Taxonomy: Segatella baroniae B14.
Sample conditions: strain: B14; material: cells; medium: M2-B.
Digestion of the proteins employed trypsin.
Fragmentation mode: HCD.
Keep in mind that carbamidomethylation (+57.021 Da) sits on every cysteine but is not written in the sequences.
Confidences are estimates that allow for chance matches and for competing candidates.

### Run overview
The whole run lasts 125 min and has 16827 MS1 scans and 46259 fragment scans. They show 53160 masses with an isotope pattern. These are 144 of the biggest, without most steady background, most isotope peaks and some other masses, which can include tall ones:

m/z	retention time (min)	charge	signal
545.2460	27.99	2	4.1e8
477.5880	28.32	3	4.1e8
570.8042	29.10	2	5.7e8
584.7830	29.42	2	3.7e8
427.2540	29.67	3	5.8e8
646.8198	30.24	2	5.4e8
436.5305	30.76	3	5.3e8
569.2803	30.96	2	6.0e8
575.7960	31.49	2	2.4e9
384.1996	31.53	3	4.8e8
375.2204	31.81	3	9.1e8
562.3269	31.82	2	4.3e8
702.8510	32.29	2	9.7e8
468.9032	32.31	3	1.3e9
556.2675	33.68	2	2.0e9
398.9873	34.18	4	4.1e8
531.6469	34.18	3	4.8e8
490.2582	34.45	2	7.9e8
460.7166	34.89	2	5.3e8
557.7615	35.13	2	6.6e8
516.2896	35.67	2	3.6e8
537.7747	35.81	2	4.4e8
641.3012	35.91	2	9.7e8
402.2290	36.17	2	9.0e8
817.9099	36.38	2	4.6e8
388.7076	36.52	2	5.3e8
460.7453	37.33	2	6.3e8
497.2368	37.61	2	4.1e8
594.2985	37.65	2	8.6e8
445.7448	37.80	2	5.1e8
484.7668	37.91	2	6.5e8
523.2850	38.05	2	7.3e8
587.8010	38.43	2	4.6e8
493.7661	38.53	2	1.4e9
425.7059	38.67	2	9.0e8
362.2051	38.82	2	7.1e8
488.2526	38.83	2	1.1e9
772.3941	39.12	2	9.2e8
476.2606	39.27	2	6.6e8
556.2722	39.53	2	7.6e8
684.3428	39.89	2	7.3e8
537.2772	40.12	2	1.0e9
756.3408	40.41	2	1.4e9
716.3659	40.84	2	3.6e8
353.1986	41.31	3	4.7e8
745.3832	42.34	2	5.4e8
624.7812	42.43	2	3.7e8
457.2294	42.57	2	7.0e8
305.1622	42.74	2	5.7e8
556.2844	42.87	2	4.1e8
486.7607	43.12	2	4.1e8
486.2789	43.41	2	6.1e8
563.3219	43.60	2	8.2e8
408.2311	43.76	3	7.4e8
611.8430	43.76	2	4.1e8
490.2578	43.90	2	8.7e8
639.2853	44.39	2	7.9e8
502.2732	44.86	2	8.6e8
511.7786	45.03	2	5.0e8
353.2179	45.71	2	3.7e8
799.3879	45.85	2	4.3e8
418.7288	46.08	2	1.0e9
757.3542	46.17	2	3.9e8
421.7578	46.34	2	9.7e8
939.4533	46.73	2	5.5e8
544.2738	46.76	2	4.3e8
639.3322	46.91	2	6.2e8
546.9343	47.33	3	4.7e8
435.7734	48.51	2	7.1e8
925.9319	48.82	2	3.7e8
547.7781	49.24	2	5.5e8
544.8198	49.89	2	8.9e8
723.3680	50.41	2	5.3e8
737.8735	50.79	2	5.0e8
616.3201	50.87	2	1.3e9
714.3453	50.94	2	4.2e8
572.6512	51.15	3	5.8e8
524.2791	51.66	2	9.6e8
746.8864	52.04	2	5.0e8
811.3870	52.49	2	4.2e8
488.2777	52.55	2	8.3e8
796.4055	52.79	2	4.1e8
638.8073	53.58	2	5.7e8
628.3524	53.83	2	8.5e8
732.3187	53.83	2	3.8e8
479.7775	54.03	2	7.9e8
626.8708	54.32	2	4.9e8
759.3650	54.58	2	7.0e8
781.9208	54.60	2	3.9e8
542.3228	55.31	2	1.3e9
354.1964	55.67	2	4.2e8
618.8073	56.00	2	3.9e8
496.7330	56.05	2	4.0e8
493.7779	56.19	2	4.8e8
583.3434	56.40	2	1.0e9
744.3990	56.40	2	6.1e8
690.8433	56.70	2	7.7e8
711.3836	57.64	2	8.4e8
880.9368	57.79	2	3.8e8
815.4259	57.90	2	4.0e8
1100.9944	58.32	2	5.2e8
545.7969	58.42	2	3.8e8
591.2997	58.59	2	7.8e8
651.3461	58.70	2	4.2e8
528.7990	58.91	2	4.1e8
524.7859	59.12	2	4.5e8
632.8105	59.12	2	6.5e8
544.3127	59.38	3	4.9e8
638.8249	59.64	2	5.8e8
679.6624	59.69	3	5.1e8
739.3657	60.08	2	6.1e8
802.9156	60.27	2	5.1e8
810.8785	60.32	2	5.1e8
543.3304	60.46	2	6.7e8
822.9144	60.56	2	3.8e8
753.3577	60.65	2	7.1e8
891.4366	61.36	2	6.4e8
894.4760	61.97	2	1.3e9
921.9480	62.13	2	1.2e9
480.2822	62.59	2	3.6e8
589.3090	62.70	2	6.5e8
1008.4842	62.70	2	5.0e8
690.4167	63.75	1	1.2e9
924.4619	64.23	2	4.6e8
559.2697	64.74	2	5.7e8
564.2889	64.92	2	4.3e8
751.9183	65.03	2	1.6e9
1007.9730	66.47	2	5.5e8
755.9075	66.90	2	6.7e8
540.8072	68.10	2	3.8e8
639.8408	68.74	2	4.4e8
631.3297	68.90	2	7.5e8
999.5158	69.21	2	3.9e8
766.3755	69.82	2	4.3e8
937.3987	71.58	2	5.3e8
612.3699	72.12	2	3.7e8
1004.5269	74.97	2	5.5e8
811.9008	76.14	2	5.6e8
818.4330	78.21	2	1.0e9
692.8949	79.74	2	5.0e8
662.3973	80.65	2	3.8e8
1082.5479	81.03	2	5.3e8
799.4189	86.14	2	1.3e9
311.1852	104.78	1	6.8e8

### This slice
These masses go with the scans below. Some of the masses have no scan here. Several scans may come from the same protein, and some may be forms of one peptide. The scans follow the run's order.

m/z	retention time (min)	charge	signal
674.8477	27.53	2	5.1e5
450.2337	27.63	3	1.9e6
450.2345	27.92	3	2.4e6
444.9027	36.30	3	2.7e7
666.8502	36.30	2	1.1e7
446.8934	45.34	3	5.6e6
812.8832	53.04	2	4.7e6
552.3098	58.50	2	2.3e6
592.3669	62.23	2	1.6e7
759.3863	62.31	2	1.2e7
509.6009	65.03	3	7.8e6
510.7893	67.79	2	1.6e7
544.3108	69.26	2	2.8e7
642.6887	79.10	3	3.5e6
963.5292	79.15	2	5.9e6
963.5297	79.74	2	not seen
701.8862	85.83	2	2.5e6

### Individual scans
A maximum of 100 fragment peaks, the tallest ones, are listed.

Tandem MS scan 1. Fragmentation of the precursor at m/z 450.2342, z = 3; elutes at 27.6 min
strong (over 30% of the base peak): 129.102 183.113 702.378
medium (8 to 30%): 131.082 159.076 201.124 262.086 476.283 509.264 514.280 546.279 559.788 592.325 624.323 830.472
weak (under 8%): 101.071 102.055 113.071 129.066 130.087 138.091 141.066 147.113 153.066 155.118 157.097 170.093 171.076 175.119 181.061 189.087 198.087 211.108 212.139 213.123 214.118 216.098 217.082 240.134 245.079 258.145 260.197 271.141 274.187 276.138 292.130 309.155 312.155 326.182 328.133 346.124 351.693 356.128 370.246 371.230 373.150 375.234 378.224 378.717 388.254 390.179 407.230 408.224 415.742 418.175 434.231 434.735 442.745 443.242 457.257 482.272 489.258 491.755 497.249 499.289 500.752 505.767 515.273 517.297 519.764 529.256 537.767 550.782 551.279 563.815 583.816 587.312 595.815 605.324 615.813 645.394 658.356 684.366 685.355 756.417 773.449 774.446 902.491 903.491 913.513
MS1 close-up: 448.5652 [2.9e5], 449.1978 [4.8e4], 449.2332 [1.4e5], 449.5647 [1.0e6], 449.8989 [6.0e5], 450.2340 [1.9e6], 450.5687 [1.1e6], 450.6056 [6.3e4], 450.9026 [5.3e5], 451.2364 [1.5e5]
Fragment assignments: y1 (175.119), y2 (274.187), y3 (375.234), y4 (476.283), y5 (605.324), y6 (702.378), y6++ (351.693), y7 (830.472), y7++ (415.742), y8++ (489.258), y9++ (546.279), y10++ (595.815), y11++ (624.323), b2 (159.076), b3 (258.145), y5-H2O (587.312), y6-H2O (684.366), y6-NH3 (685.355), y7-NH3++ (407.230), y8-CH4SO (913.513), y8-CH4SO++ (457.257), y9-CH4SO++ (514.280), y9-NH3++ (537.767), y10-CH4SO++ (563.815), y11-CH4SO++ (592.325), y11-NH3++ (615.813), b2-H2O (141.066), b3-H2O (240.134), b10-H2O++ (529.256), a2 (131.082), GVN internal (271.141), NM[+15.9949]K internal (390.179), GVNM[+15.9949] internal (418.175), imm(E) (102.055)
Best hit: TGVNM[+15.9949]KPETTVR
Posterior probability: 99%

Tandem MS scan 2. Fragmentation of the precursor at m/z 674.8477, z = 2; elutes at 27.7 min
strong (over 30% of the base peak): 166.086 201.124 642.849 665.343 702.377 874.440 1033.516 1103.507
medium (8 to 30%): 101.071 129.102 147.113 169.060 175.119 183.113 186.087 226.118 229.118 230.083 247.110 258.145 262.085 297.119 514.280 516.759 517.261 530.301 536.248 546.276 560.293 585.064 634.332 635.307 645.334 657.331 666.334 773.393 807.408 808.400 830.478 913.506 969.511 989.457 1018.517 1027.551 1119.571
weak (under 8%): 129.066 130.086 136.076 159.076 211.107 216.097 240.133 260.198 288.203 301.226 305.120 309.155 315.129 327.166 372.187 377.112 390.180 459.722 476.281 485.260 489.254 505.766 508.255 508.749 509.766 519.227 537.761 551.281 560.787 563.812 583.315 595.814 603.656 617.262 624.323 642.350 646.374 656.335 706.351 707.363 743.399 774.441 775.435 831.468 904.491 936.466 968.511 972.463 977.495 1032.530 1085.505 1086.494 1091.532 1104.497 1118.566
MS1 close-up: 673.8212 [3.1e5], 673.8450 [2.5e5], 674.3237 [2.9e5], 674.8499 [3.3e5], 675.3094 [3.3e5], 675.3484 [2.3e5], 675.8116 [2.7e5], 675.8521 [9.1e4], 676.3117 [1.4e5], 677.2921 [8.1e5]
Same neutral mass as scan 1, in a different charge state and at about the same time. Recurring here: that scan's y1, y4, y6, y7, y8++, y9++, y10++ and y11++.
Fragment assignments: y1 (175.119), y4 (476.281), y6 (702.377), y7 (830.478), y8 (977.495), y8++ (489.254), y9 (1091.532), y9++ (546.276), y10++ (595.814), y11++ (624.323), b2 (159.076), b3 (258.145), b4 (372.187), b5 (519.227), y8-CH4SO (913.506), y9-CH4SO (1027.551), y9-CH4SO++ (514.280), y9-NH3++ (537.761), y10-CH4SO++ (563.812), b3-H2O (240.133), b6-CH4SO (583.315), p-CH4SO++ (642.849), p-NH3++ (666.334)
Best hit: TGVNM[+15.9949]KPETTVR
Posterior probability: 99%
Likely also present: VM[+15.9949]NDTQDQNIR (2+), giving b2 (247.110), y2 (288.203), y4 (530.301), y5 (645.334), y6 (773.393), y7 (874.440), y8 (989.457), y9 (1103.507)

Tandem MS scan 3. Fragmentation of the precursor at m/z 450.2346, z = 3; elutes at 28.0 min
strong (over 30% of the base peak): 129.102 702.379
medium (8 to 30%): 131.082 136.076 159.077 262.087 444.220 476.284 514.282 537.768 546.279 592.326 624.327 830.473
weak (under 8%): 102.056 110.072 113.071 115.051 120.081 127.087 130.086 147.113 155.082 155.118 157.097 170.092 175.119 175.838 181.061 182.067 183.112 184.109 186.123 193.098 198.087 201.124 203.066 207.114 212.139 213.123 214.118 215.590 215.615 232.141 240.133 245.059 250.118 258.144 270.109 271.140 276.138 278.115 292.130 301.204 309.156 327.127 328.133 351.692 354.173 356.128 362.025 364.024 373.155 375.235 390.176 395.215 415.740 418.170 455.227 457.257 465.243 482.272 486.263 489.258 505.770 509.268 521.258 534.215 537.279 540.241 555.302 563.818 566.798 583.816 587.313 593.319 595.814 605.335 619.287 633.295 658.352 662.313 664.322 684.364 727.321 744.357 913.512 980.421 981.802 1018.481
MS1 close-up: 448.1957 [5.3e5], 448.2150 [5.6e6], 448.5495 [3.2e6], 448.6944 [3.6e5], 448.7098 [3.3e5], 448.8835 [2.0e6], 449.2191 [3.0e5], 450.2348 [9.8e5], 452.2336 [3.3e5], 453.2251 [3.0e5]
The same neutral mass as scan 2, at another charge and at about the same time. Recurring here: that scan's y1, y4, y6, y7, y8++, y9++, y10++ and y11++.
Fragment assignments: y1 (175.119), y3 (375.235), y4 (476.284), y6 (702.379), y6++ (351.692), y7 (830.473), y7++ (415.740), y8++ (489.258), y9++ (546.279), y10++ (595.814), y11++ (624.327), b2 (159.077), b3 (258.144), y5-H2O (587.313), y6-H2O (684.364), y8-CH4SO (913.512), y8-CH4SO++ (457.257), y9-CH4SO++ (514.282), y9-H2O++ (537.279), y9-NH3++ (537.768), y10-CH4SO++ (563.818), y11-CH4SO++ (592.326), b3-H2O (240.133), b4-H2O (354.173), b5-CH4SO (455.227), a2 (131.082), GV-CO internal (129.102), GV internal (157.097), TV-H2O internal (183.112), VN-CO internal (186.123), TV internal (201.124), VN internal (214.118), NM[+15.9949] internal (262.087), GVN internal (271.140), M[+15.9949]K internal (276.138), imm(E) (102.056)
Best hit: TGVNM[+15.9949]KPETTVR
Posterior probability: 99%

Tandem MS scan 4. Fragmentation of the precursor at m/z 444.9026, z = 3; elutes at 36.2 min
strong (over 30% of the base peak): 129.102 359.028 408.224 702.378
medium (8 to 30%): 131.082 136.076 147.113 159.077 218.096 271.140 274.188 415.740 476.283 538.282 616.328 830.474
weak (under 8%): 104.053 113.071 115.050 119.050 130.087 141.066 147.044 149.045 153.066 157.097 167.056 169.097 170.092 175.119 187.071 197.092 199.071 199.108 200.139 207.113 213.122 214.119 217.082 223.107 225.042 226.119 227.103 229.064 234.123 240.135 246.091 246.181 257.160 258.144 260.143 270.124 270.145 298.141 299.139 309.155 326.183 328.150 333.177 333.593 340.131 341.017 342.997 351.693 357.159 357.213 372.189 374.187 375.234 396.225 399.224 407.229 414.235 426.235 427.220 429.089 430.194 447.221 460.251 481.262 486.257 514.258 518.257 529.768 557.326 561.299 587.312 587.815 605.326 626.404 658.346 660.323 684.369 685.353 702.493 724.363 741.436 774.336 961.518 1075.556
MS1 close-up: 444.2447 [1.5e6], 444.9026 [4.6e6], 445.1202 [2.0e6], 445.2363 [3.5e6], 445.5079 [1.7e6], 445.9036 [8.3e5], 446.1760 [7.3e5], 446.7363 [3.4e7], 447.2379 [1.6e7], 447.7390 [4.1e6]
Relative to scan 1, this peptide measures about 15.99 Da lighter. Shared peaks include that scan's y2, y3, y4, y5, y6, y6++, y7 and y7++. Shifted by that mass, divided by the ion's charge: scan 1's y8++ to 481.262, y9++ to 538.282, y10++ to 587.815, y11++ to 616.328.
Fragment assignments: y1 (175.119), y2 (274.188), y3 (375.234), y4 (476.283), y5 (605.326), y6 (702.378), y6++ (351.693), y7 (830.474), y7++ (415.740), y8 (961.518), y8++ (481.262), y9 (1075.556), y9++ (538.282), y10++ (587.815), y11++ (616.328), b2 (159.077), b3 (258.144), b4 (372.189), y2-NH3 (257.160), y5-H2O (587.312), y6-H2O (684.369), y6-NH3 (685.353), y7-NH3++ (407.229), y9-NH3++ (529.768), b2-H2O (141.066), b3-H2O (240.135), a2 (131.082), GV-CO internal (129.102), GV internal (157.097), PE-CO internal (199.108), VN internal (214.119), NM-CO internal (218.096), PE internal (227.103), NM internal (246.091), MK internal (260.143), GVN internal (271.140), PET internal (328.150), NMK internal (374.187), imm(M) (104.053)
Best hit: TGVNMKPETTVR
Posterior probability: 99%

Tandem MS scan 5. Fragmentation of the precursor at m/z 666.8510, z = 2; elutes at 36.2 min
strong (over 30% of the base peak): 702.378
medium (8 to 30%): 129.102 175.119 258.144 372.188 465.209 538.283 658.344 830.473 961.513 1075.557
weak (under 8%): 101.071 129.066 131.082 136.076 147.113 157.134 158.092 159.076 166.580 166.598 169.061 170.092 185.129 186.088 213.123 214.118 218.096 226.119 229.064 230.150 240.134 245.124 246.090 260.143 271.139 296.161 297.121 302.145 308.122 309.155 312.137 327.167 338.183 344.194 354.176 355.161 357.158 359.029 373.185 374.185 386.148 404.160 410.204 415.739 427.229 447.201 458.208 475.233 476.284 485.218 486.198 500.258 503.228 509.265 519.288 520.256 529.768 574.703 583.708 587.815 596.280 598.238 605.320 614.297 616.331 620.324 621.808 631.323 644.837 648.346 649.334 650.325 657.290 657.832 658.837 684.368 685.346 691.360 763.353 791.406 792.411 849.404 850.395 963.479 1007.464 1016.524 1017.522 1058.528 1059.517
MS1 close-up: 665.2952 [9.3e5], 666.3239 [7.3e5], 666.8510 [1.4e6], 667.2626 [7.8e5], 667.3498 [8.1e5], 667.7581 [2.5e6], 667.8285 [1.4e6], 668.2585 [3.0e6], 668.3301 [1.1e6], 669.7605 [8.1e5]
The same neutral mass as scan 4, in a different charge state and at about the same time. Shared peaks include scan 4's y6, y7, y7++, y8, y9, y9++, y10++ and y11++.
Fragment assignments: y1 (175.119), y4 (476.284), y5 (605.320), y6 (702.378), y7 (830.473), y7++ (415.739), y8 (961.513), y9 (1075.557), y9++ (538.283), y10++ (587.815), y11++ (616.331), b2 (159.076), b3 (258.144), b4 (372.188), b5 (503.228), b6 (631.323), b10 (1059.517), y1-NH3 (158.092), y6-H2O (684.368), y6-NH3 (685.346), y9-NH3 (1058.528), y9-NH3++ (529.768), b3-H2O (240.134), b4-H2O (354.176), b4-NH3 (355.161), b5-H2O (485.218), b5-NH3 (486.198), b6-NH3 (614.297), a2 (131.082), a3 (230.150), a4 (344.194), a5 (475.233), p-NH3++ (658.344), VN internal (214.118), NM-CO internal (218.096), NM internal (246.090), MK internal (260.143), GVN internal (271.139), NMK internal (374.185)
Best hit: TGVNMKPETTVR
Posterior probability: 99%

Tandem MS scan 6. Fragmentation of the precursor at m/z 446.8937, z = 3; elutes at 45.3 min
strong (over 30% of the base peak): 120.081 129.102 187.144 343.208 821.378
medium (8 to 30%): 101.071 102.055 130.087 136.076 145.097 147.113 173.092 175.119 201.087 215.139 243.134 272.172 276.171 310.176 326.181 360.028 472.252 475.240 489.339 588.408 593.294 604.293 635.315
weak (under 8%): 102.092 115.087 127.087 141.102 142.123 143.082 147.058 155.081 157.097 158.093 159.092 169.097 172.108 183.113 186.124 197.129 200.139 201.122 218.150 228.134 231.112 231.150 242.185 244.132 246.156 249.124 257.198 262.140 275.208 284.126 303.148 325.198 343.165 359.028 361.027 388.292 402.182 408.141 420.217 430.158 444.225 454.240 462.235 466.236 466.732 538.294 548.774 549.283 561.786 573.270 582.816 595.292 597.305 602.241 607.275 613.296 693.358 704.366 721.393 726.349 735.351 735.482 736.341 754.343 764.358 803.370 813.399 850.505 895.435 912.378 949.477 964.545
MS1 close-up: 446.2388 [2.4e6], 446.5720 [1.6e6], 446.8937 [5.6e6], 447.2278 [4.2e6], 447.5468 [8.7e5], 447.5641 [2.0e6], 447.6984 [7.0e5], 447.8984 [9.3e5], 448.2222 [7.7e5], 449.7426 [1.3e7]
Fragment assignments: y1 (175.119), y2 (246.156), y3 (343.208), y3++ (172.108), y4 (472.252), y5 (635.315), y6 (764.358), y7 (821.378), y8 (949.477), y8++ (475.240), y9++ (548.774), y10++ (613.296), b2 (243.134), b6 (704.366), y1-NH3 (158.093), y3-H2O (325.198), y3-NH3 (326.181), y4-H2O (454.240), y7-H2O (803.370), y8-H2O++ (466.236), y8-NH3++ (466.732), y10-H2O++ (604.293), a2 (215.139), PA-CO internal (141.102), PA internal (169.097), KG internal (186.124), FK internal (276.171), EFKG internal (462.235), imm(E) (102.055), imm(F) (120.081), imm(Y) (136.076)
Best hit: LEFKGEYEPAR
Posterior probability: 99%
Likely also present: TAAENDFVTLKK (3+), giving y1 (147.113), b2 (173.092), y2 (275.208), y3 (388.292), y4 (489.339), y5 (588.408), b6 (602.241), y6 (735.482), y7 (850.505), y8 (964.545)

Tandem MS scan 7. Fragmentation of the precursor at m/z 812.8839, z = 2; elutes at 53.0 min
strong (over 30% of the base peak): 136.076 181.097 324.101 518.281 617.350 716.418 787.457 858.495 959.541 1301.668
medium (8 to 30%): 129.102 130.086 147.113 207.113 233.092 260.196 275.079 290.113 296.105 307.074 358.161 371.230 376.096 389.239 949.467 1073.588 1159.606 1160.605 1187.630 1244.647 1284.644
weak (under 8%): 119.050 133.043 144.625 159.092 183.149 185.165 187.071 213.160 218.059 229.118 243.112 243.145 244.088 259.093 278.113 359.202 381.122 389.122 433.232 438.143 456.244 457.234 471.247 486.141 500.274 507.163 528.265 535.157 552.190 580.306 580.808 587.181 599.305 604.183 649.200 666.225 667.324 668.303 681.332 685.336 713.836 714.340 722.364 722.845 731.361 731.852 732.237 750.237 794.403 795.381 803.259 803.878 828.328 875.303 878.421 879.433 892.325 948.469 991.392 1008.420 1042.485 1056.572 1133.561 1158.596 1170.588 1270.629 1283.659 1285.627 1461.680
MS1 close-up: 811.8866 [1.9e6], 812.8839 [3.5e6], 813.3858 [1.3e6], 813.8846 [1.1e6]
Fragment assignments: y1 (147.113), y2 (260.196), y3 (389.239), y4 (518.281), y5 (617.350), y6 (716.418), y7 (787.457), y8 (858.495), y9 (959.541), y10 (1073.588), y11 (1187.630), y12 (1244.647), y13 (1301.668), b2 (324.101), b3 (381.122), b4 (438.143), b5 (552.190), b6 (666.225), b10 (1008.420), y1-H2O (129.102), y1-NH3 (130.086), y3-H2O (371.230), y4-H2O (500.274), y13-H2O (1283.659), y13-NH3 (1284.644), y14-NH3++ (722.845), b5-NH3 (535.157), b6-NH3 (649.200), b9-NH3 (892.325), b10-NH3 (991.392), a2 (296.105), p-H2O++ (803.878), CG internal (218.059), VE internal (229.118), EE internal (259.093), CGG internal (275.079), VEE internal (358.161), CGGN internal (389.122), VEEI internal (471.247), imm(C(cam)) (133.043), imm(Y) (136.076)
Best hit: YCGGNNTAAVVEEIK
Posterior probability: 99%

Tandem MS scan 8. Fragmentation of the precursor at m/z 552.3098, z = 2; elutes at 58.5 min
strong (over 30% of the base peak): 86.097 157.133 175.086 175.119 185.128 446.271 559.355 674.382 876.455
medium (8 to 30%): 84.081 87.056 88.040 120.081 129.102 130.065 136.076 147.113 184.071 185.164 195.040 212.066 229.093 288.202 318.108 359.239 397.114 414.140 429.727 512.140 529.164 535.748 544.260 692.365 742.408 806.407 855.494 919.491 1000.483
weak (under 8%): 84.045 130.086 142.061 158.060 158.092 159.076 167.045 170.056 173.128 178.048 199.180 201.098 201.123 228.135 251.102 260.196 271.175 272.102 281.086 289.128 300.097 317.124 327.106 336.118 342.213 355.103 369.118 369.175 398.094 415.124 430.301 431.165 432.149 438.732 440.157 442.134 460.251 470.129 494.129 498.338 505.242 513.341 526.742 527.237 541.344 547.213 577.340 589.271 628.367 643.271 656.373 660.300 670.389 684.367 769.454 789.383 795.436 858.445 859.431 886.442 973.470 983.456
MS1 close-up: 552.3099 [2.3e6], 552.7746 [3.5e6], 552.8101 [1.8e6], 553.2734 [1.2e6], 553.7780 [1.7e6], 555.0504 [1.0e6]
Fragment assignments: y1 (147.113), y2 (260.196), y4 (430.301), y5 (577.340), y6 (692.365), y7 (806.407), y8 (919.491), y8++ (460.251), b2 (185.128), y1-H2O (129.102), y1-NH3 (130.086), y5-CH4SO (513.341), y6-CH4SO (628.367), y7-CH4SO (742.408), y7-NH3 (789.383), y8-CH4SO (855.494), a2 (157.133), imm(K-NH3) (84.081), imm(L/I) (86.097), imm(N) (87.056), imm(D) (88.040)
Best hit: ALLNDM[+15.9949]GLIK
Posterior probability: 99%

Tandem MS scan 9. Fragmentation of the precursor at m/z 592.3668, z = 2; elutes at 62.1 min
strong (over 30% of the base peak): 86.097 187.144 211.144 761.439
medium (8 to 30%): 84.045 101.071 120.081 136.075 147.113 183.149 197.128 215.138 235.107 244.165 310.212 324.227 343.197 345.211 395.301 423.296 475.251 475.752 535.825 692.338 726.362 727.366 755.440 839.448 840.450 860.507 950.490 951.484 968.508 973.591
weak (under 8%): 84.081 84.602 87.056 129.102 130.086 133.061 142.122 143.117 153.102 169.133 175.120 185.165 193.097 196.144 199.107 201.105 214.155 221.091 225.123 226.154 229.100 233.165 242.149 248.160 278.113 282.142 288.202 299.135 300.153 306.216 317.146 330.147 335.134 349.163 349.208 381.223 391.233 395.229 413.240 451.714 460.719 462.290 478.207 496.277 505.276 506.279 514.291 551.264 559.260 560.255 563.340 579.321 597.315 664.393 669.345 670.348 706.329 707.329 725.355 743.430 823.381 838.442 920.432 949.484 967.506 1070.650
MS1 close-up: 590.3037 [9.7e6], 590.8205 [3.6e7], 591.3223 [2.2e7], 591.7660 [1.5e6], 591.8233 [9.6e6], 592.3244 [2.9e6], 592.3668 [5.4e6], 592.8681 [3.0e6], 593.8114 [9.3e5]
Fragment assignments: y1 (147.113), y2 (248.160), y3 (349.208), y4 (462.290), y5 (563.340), y6 (664.393), y7 (761.439), y7++ (381.223), y8 (860.507), y9 (973.591), y10 (1070.650), y10++ (535.825), b2 (211.144), b3 (324.227), b4 (423.296), y1-H2O (129.102), y1-NH3 (130.086), y7-H2O (743.430), b3-H2O (306.216), a2 (183.149), a4 (395.301), PTT-H2O internal (282.142), PTT internal (300.153), PLV internal (310.212), PTTI internal (413.240), imm(K-NH3) (84.081), imm(L/I) (86.097)
Best hit: LPLVPTTITTK
Posterior probability: 99%
Likely also present: TIQLGYNFPK (2+), giving b2 (215.138), y2 (244.165), b3 (343.197), y3 (391.233), y4 (505.276), y6 (725.355), y7 (838.442)

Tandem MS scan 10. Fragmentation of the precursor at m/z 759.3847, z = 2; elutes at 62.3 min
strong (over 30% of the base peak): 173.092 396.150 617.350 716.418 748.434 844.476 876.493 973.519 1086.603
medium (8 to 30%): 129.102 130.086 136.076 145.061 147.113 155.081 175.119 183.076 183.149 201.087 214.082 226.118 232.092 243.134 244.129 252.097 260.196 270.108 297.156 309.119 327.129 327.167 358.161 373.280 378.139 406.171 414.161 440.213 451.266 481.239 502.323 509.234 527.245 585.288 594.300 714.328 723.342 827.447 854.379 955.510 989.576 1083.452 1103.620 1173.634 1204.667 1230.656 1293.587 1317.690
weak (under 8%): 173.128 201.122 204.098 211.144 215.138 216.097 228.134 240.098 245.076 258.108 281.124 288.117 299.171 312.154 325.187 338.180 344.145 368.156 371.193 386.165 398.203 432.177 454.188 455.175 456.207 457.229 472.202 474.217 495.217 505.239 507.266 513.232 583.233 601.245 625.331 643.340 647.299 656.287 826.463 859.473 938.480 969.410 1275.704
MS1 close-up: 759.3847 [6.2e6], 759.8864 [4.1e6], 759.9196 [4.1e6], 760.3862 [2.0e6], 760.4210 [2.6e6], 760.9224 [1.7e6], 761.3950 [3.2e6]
Fragment assignments: y1 (147.113), y2 (260.196), y3 (373.280), y4 (502.323), y5 (617.350), y6 (716.418), y7 (844.476), y8 (973.519), y9 (1086.603), y10 (1173.634), y11 (1230.656), y12 (1317.690), b2 (201.087), b3 (288.117), y1-H2O (129.102), y1-NH3 (130.086), y7-H2O (826.463), y7-NH3 (827.447), y8-H2O (955.510), b2-H2O (183.076), b3-H2O (270.108), b4-H2O (327.129), b5-H2O (414.161), b6-H2O (527.245), b7-H2O (656.287), a2 (173.092), SG internal (145.061), SL-CO internal (173.128), SL internal (201.122), SGS-H2O internal (214.082), LE-CO internal (215.138), ASG internal (216.097), QV internal (228.134), SGS internal (232.092), EQ-H2O internal (240.098), LE internal (243.134), DE internal (245.076), EQ internal (258.108), VDE internal (344.145), DEI internal (358.161), LEQ internal (371.193), VDEI internal (457.229), EQVD internal (472.202)
Best hit: EASGSLEQVDEIIK
Posterior probability: 99%
Likely also present: YNQVYANGAPLNDMESGQFR (3+), giving y1 (175.119), b3 (406.171), b4 (505.239), y4 (507.266), y5 (594.300), y6 (723.342), y7 (854.379), y8 (969.410), y9 (1083.452), y11 (1293.587)

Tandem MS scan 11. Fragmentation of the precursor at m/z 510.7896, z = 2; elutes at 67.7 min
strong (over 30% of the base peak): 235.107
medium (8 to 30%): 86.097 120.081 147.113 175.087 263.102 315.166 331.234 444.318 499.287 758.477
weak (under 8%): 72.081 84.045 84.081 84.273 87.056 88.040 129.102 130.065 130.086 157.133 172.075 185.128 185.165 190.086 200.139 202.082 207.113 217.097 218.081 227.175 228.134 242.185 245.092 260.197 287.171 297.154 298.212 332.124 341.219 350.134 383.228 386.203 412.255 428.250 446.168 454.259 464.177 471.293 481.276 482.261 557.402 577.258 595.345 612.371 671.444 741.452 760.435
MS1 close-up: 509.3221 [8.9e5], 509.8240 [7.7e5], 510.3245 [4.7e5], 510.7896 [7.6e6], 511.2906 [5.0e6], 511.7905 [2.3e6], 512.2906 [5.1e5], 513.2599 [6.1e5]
Fragment assignments: y1 (147.113), y2 (260.197), y3 (331.234), y4 (444.318), y5 (557.402), y6 (671.444), y7 (758.477), b2 (263.102), b3 (350.134), b4 (464.177), b5 (577.258), y1-H2O (129.102), y1-NH3 (130.086), y2-H2O (242.185), y7-NH3 (741.452), b2-H2O (245.092), b3-H2O (332.124), b4-H2O (446.168), a1 (88.040), a2 (235.107), IA-CO internal (157.133), IA internal (185.128), NI-CO internal (200.139), SN internal (202.082), II internal (227.175), NI internal (228.134), SNI-H2O internal (297.154), IIA internal (298.212), SNI internal (315.166), NII internal (341.219), NIIA internal (412.255), SNII internal (428.250), imm(K-NH3) (84.081), imm(L/I) (86.097), imm(N) (87.056), imm(F) (120.081)
Best hit: DFSNIIAIK
Posterior probability: 99%

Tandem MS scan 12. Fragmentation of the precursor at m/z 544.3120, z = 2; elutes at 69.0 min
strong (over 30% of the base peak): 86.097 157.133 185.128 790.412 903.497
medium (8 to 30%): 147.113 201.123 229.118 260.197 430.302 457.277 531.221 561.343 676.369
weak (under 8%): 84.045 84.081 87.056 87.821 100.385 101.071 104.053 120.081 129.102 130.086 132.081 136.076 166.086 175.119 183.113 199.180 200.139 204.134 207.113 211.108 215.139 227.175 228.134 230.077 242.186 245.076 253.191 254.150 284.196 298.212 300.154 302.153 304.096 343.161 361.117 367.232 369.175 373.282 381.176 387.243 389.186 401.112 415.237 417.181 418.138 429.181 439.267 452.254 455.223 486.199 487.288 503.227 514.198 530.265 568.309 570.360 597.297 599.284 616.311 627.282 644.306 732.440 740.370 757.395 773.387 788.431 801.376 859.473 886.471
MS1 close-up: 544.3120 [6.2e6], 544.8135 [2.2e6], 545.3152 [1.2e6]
Against scan 8, this peptide measures about 16.00 Da lighter. The peaks in common include scan 8's b2, y1, y2 and y4. Shifted by that mass, divided by the ion's charge: scan 8's y5 to 561.343, y6 to 676.369, y7 to 790.412, y8 to 903.497, y8++ to 452.254.
Fragment assignments: y1 (147.113), y2 (260.197), y3 (373.282), y4 (430.302), y5 (561.343), y6 (676.369), y7 (790.412), y8 (903.497), y8++ (452.254), b2 (185.128), b3 (298.212), y1-H2O (129.102), y1-NH3 (130.086), y2-H2O (242.186), y7-NH3 (773.387), y8-NH3 (886.471), a2 (157.133), LL-CO internal (199.180), LN-CO internal (200.139), LL internal (227.175), LN internal (228.134), ND internal (230.077), GLI internal (284.196), MGL internal (302.153), DMG internal (304.096), LND internal (343.161), NDM internal (361.117), MGLI internal (415.237), DMGL internal (417.181), NDMG internal (418.138), imm(K-NH3) (84.081), imm(L/I) (86.097), imm(N) (87.056), imm(M) (104.053)
Best hit: ALLNDMGLIK
Posterior probability: 99%

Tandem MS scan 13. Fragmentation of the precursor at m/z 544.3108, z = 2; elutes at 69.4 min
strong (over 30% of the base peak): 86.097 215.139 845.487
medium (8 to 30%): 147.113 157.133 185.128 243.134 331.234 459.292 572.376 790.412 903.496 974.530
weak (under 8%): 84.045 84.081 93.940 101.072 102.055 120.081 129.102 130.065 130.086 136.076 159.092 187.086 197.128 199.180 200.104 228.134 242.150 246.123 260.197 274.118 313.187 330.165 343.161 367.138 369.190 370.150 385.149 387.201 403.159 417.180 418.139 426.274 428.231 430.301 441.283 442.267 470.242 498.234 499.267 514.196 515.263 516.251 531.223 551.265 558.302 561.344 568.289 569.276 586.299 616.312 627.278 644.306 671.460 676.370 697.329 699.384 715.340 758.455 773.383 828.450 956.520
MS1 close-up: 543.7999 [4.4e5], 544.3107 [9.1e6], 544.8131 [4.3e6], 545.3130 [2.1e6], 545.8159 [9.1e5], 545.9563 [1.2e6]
The same precursor as scan 12 and at about the same time. Shared peaks include that scan's b2, y1, y2, y4, y5, y6, y7 and y8.
Fragment assignments: y1 (147.113), y2 (260.197), y4 (430.301), y5 (561.344), y6 (676.370), y7 (790.412), y8 (903.496), b2 (185.128), b7 (715.340), y1-H2O (129.102), y1-NH3 (130.086), y7-NH3 (773.383), b7-H2O (697.329), a2 (157.133), LN internal (228.134), LND internal (343.161), DMGL internal (417.180), NDMG internal (418.139), imm(K-NH3) (84.081), imm(L/I) (86.097)
Best hit: ALLNDMGLIK
Posterior probability: 98%
Likely also present: IESWLQAIK (2+), giving b2 (243.134), b3 (330.165), y3 (331.234), y4 (459.292), y5 (572.376), y6 (758.455), y7 (845.487), y8 (974.530)

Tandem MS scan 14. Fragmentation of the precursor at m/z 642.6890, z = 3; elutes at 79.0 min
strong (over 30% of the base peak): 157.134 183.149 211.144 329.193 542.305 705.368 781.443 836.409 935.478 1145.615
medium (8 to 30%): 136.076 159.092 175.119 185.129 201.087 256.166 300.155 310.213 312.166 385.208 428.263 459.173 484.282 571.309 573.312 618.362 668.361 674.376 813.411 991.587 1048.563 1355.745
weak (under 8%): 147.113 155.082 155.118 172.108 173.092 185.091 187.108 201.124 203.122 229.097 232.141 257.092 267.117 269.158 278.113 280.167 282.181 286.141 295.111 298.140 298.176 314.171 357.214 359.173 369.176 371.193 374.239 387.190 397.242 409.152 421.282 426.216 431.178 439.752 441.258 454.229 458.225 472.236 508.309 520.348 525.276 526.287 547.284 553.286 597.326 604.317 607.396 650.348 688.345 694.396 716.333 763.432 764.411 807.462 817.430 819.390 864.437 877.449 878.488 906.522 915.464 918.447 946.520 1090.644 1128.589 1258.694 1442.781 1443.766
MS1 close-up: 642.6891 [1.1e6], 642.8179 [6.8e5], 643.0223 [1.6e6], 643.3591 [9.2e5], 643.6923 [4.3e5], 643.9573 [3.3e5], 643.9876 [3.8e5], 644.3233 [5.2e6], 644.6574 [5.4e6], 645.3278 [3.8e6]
Fragment assignments: y1 (175.119), y2 (232.141), y3 (329.193), y4 (428.263), y5 (542.305), y6 (705.368), y7 (836.409), y8 (935.478), y9 (1048.563), y10 (1145.615), y10++ (573.312), y11 (1258.694), y12 (1355.745), y13 (1442.781), b2 (185.129), b3 (256.166), b4 (385.208), b5 (484.282), b6 (571.309), b7 (668.361), b8 (781.443), b10 (991.587), b11 (1090.644), y3-NH3 (312.166), y5-NH3 (525.276), y6-NH3 (688.345), y7-NH3 (819.390), y8-NH3 (918.447), y10-NH3 (1128.589), b7-H2O (650.348), b8-H2O (763.432), a2 (157.134), a4 (357.214), PG internal (155.082), AE-CO internal (173.092), PL-CO internal (183.149), SP internal (185.091), VS internal (187.108), AE internal (201.087), PL internal (211.144), MY-CO internal (267.117), YN internal (278.113), SPL-H2O internal (280.167), MY internal (295.111), SPL internal (298.176), AEV internal (300.155), PIV internal (310.213), IAE internal (314.171), AEVS internal (387.190), VSPL internal (397.242), MYN internal (409.152), PLPI internal (421.282), PLPIV internal (520.348), PIVMY internal (604.317), imm(Y) (136.076)
Best hit: AIAEVSPLPIVMYNVPGR
Posterior probability: 99%

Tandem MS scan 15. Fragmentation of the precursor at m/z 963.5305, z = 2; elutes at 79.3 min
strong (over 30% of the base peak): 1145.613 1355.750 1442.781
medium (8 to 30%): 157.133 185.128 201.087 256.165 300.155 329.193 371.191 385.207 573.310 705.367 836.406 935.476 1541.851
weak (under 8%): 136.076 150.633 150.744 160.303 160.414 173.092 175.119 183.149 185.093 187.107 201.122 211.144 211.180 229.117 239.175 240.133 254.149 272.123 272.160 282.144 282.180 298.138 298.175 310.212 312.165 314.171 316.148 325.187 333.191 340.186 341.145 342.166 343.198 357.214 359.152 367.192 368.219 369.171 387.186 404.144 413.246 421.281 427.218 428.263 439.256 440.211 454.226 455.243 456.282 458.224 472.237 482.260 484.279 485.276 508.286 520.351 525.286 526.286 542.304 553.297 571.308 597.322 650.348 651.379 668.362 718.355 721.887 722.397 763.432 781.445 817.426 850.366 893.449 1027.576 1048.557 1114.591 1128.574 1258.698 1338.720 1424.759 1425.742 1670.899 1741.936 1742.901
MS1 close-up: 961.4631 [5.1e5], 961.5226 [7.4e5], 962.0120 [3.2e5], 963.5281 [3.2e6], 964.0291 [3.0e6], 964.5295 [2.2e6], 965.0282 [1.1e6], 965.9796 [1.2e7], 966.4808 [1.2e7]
The same neutral mass as scan 14, at another charge and at about the same time. Shared peaks include scan 14's y7, y8, y9, y10, y10++, y11, y12 and y13.
Fragment assignments: y1 (175.119), y3 (329.193), y4 (428.263), y5 (542.304), y6 (705.367), y7 (836.406), y8 (935.476), y9 (1048.557), y10 (1145.613), y10++ (573.310), y11 (1258.698), y12 (1355.750), y13 (1442.781), y13++ (721.887), y14 (1541.851), y15 (1670.899), y16 (1741.936), b2 (185.128), b3 (256.165), b4 (385.207), b5 (484.279), b6 (571.308), b7 (668.362), b8 (781.445), y3-NH3 (312.165), y12-NH3 (1338.720), y13-H2O (1424.759), b6-H2O (553.297), b7-H2O (650.348), b8-H2O (763.432), a2 (157.133), a4 (357.214), a5 (456.282), AE-CO internal (173.092), PL-CO internal (183.149), SP internal (185.093), VS internal (187.107), AE internal (201.087), EV-CO internal (201.122), PL internal (211.144), EV internal (229.117), VPG internal (254.149), AEV-H2O internal (282.144), EVS-H2O internal (298.138), SPL internal (298.175), AEV internal (300.155), PIV internal (310.212), IAE internal (314.171), EVS internal (316.148), AEVS internal (387.186), PLPI internal (421.281), PLPIV internal (520.351), PIVMYN internal (718.355), imm(Y) (136.076)
Best hit: AIAEVSPLPIVMYNVPGR
Posterior probability: 99%

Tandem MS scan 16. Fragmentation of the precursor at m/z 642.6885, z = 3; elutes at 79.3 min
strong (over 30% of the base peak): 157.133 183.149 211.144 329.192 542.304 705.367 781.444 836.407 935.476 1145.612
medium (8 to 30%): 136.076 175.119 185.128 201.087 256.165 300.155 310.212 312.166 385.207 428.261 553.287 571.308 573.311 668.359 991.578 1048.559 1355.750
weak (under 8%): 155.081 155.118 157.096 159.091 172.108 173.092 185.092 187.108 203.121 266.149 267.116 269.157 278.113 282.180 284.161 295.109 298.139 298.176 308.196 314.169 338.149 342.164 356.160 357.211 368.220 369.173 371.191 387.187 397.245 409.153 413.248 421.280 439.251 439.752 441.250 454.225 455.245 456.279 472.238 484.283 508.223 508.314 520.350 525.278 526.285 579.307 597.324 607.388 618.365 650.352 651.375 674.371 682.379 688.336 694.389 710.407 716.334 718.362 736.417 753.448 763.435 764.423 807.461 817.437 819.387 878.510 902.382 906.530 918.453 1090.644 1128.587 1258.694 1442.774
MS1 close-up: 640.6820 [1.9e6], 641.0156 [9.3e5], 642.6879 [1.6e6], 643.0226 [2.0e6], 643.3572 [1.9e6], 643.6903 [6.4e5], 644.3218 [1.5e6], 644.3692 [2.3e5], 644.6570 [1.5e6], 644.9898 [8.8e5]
The same precursor as scan 14 and at about the same time. The peaks in common include that scan's y7, y8, y9, y10, y10++, y11, y12 and y13.
Fragment assignments: y1 (175.119), y3 (329.192), y4 (428.261), y5 (542.304), y6 (705.367), y7 (836.407), y8 (935.476), y9 (1048.559), y10 (1145.612), y10++ (573.311), y11 (1258.694), y12 (1355.750), y13 (1442.774), b2 (185.128), b3 (256.165), b4 (385.207), b6 (571.308), b7 (668.359), b8 (781.444), b10 (991.578), b11 (1090.644), y3-NH3 (312.166), y5-NH3 (525.278), y6-NH3 (688.336), y7-NH3 (819.387), y8-NH3 (918.453), y10-NH3 (1128.587), b7-H2O (650.352), b8-H2O (763.435), a2 (157.133), a4 (357.211), a8 (753.448), PG internal (155.081), SP-CO internal (157.096), AE-CO internal (173.092), PL-CO internal (183.149), SP internal (185.092), VS internal (187.108), AE internal (201.087), PL internal (211.144), VSP-H2O internal (266.149), MY-CO internal (267.116), YN internal (278.113), VSP internal (284.161), MY internal (295.109), SPL internal (298.176), AEV internal (300.155), PLP internal (308.196), PIV internal (310.212), IAE internal (314.169), AEVS internal (387.187), VSPL internal (397.245), MYN internal (409.153), PLPI internal (421.280), PIVM internal (441.250), VMYN internal (508.223), PLPIV internal (520.350), PIVMYN internal (718.362), imm(Y) (136.076)
Best hit: AIAEVSPLPIVMYNVPGR
Posterior probability: 99%

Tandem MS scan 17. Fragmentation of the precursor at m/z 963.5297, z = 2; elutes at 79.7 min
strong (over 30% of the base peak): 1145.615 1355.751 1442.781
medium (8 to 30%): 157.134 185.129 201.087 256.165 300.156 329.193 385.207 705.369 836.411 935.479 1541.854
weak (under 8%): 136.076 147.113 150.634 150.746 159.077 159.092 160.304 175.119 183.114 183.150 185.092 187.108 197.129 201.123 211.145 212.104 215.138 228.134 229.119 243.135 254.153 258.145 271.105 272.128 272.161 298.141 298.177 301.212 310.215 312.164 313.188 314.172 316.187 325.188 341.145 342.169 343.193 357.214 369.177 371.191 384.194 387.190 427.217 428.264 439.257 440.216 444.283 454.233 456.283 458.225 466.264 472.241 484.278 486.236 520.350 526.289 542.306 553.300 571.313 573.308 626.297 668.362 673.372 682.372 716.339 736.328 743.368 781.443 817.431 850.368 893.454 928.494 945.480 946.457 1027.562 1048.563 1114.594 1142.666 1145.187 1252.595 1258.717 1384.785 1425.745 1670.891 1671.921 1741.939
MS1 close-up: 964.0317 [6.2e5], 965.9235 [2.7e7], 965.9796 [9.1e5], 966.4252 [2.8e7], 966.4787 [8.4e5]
The same neutral mass as scan 14, at another charge. The peaks in common include that scan's y6, y7, y8, y9, y10, y10++, y12 and y13.
Fragment assignments: y1 (175.119), y3 (329.193), y4 (428.264), y5 (542.306), y6 (705.369), y7 (836.411), y8 (935.479), y9 (1048.563), y10 (1145.615), y10++ (573.308), y12 (1355.751), y13 (1442.781), y14 (1541.854), y15 (1670.891), y16 (1741.939), b2 (185.129), b3 (256.165), b4 (385.207), b5 (484.278), b6 (571.313), b7 (668.362), b8 (781.443), y3-NH3 (312.164), y13-NH3 (1425.745), b5-H2O (466.264), b6-H2O (553.300), a2 (157.134), a4 (357.214), a5 (456.283), PL-CO internal (183.150), SP internal (185.092), VS internal (187.108), VP internal (197.129), AE internal (201.087), EV-CO internal (201.123), PL internal (211.145), EV internal (229.119), VPG internal (254.153), SPL internal (298.177), AEV internal (300.156), PIV internal (310.215), IAE internal (314.172), AEVS internal (387.190), PLPIV internal (520.350), imm(Y) (136.076)
Best hit: AIAEVSPLPIVMYNVPGR
Posterior probability: 99%

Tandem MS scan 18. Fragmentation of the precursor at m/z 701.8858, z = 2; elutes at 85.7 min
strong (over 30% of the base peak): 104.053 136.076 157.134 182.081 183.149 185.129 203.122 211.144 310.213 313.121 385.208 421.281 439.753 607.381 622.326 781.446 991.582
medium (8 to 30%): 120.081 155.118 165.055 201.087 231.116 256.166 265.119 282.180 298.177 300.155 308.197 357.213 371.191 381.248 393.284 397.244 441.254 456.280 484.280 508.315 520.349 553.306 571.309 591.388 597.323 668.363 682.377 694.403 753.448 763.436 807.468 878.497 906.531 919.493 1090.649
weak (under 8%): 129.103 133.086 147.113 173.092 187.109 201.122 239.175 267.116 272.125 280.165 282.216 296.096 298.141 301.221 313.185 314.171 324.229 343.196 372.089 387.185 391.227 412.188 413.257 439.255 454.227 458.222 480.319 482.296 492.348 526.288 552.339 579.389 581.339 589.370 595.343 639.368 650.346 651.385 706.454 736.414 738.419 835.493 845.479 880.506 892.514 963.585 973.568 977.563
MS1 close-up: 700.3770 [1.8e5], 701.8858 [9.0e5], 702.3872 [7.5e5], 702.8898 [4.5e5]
Relative to scan 16, this peptide measures about 523.29 Da lighter. The peaks in common include scan 16's b2, b3, b4, b6, b7, b8, b10 and b11. Moved by the same mass: that scan's y6 to 182.081 (y1 here), y7 to 313.121 (y2 here), y8 to 412.188 (y3 here), y10 to 622.326 (y5 here), y13 to 919.493 (y8 here).
Fragment assignments: y1 (182.081), y2 (313.121), y3 (412.188), y5 (622.326), y8 (919.493), b2 (185.129), b3 (256.166), b4 (385.208), b5 (484.280), b6 (571.309), b7 (668.363), b8 (781.446), b9 (878.497), b10 (991.582), b11 (1090.649), b7-H2O (650.346), b8-H2O (763.436), b10-H2O (973.568), a2 (157.134), a4 (357.213), a5 (456.280), a8 (753.448), a10 (963.585), AE-CO internal (173.092), PL-CO internal (183.149), VS internal (187.109), AE internal (201.087), VM-CO internal (203.122), PL internal (211.144), VM internal (231.116), SPL-H2O internal (280.165), SPL internal (298.177), AEV internal (300.155), PLP internal (308.197), PIV internal (310.213), IAE internal (314.171), LPI internal (324.229), AEVS internal (387.185), VSPL internal (397.244), PLPI internal (421.281), PIVM internal (441.254), PLPIV internal (520.349), PLPIVM internal (651.385), imm(M) (104.053), imm(Y) (136.076)
Best hit: AIAEVSPLPIVMY
Posterior probability: 99%

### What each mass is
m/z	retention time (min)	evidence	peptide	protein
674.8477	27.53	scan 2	TGVNM[+15.9949]KPETTVR	dapA
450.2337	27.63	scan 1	TGVNM[+15.9949]KPETTVR	dapA
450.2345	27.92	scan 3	TGVNM[+15.9949]KPETTVR	dapA
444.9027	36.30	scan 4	TGVNMKPETTVR	dapA
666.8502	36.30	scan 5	TGVNMKPETTVR	dapA
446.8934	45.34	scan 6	LEFKGEYEPAR	dapA
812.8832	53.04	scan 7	YCGGNNTAAVVEEIK	dapA
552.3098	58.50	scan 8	ALLNDM[+15.9949]GLIK	dapA
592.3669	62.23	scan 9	LPLVPTTITTK	dapA
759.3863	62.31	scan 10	EASGSLEQVDEIIK	dapA
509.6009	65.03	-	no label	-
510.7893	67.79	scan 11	DFSNIIAIK	dapA
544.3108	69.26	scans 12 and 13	ALLNDMGLIK	dapA
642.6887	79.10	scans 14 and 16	AIAEVSPLPIVMYNVPGR	dapA
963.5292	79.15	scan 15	AIAEVSPLPIVMYNVPGR	dapA
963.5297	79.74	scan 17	AIAEVSPLPIVMYNVPGR	dapA
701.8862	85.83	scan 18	AIAEVSPLPIVMY	dapA

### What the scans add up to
- Scans 1, 2, 3, 4, 5, 6, 7, 8, 9, 10, 11, 12, 13, 14, 15, 16, 17 and 18: 9 peptides of 4-hydroxy-tetrahydrodipicolinate synthase (dapA, D8DWI3, Segatella baroniae). These scans cover residues 80-94, 125-154, 158-180, 225-235, 259-268 and 273-283 of its 295 residues.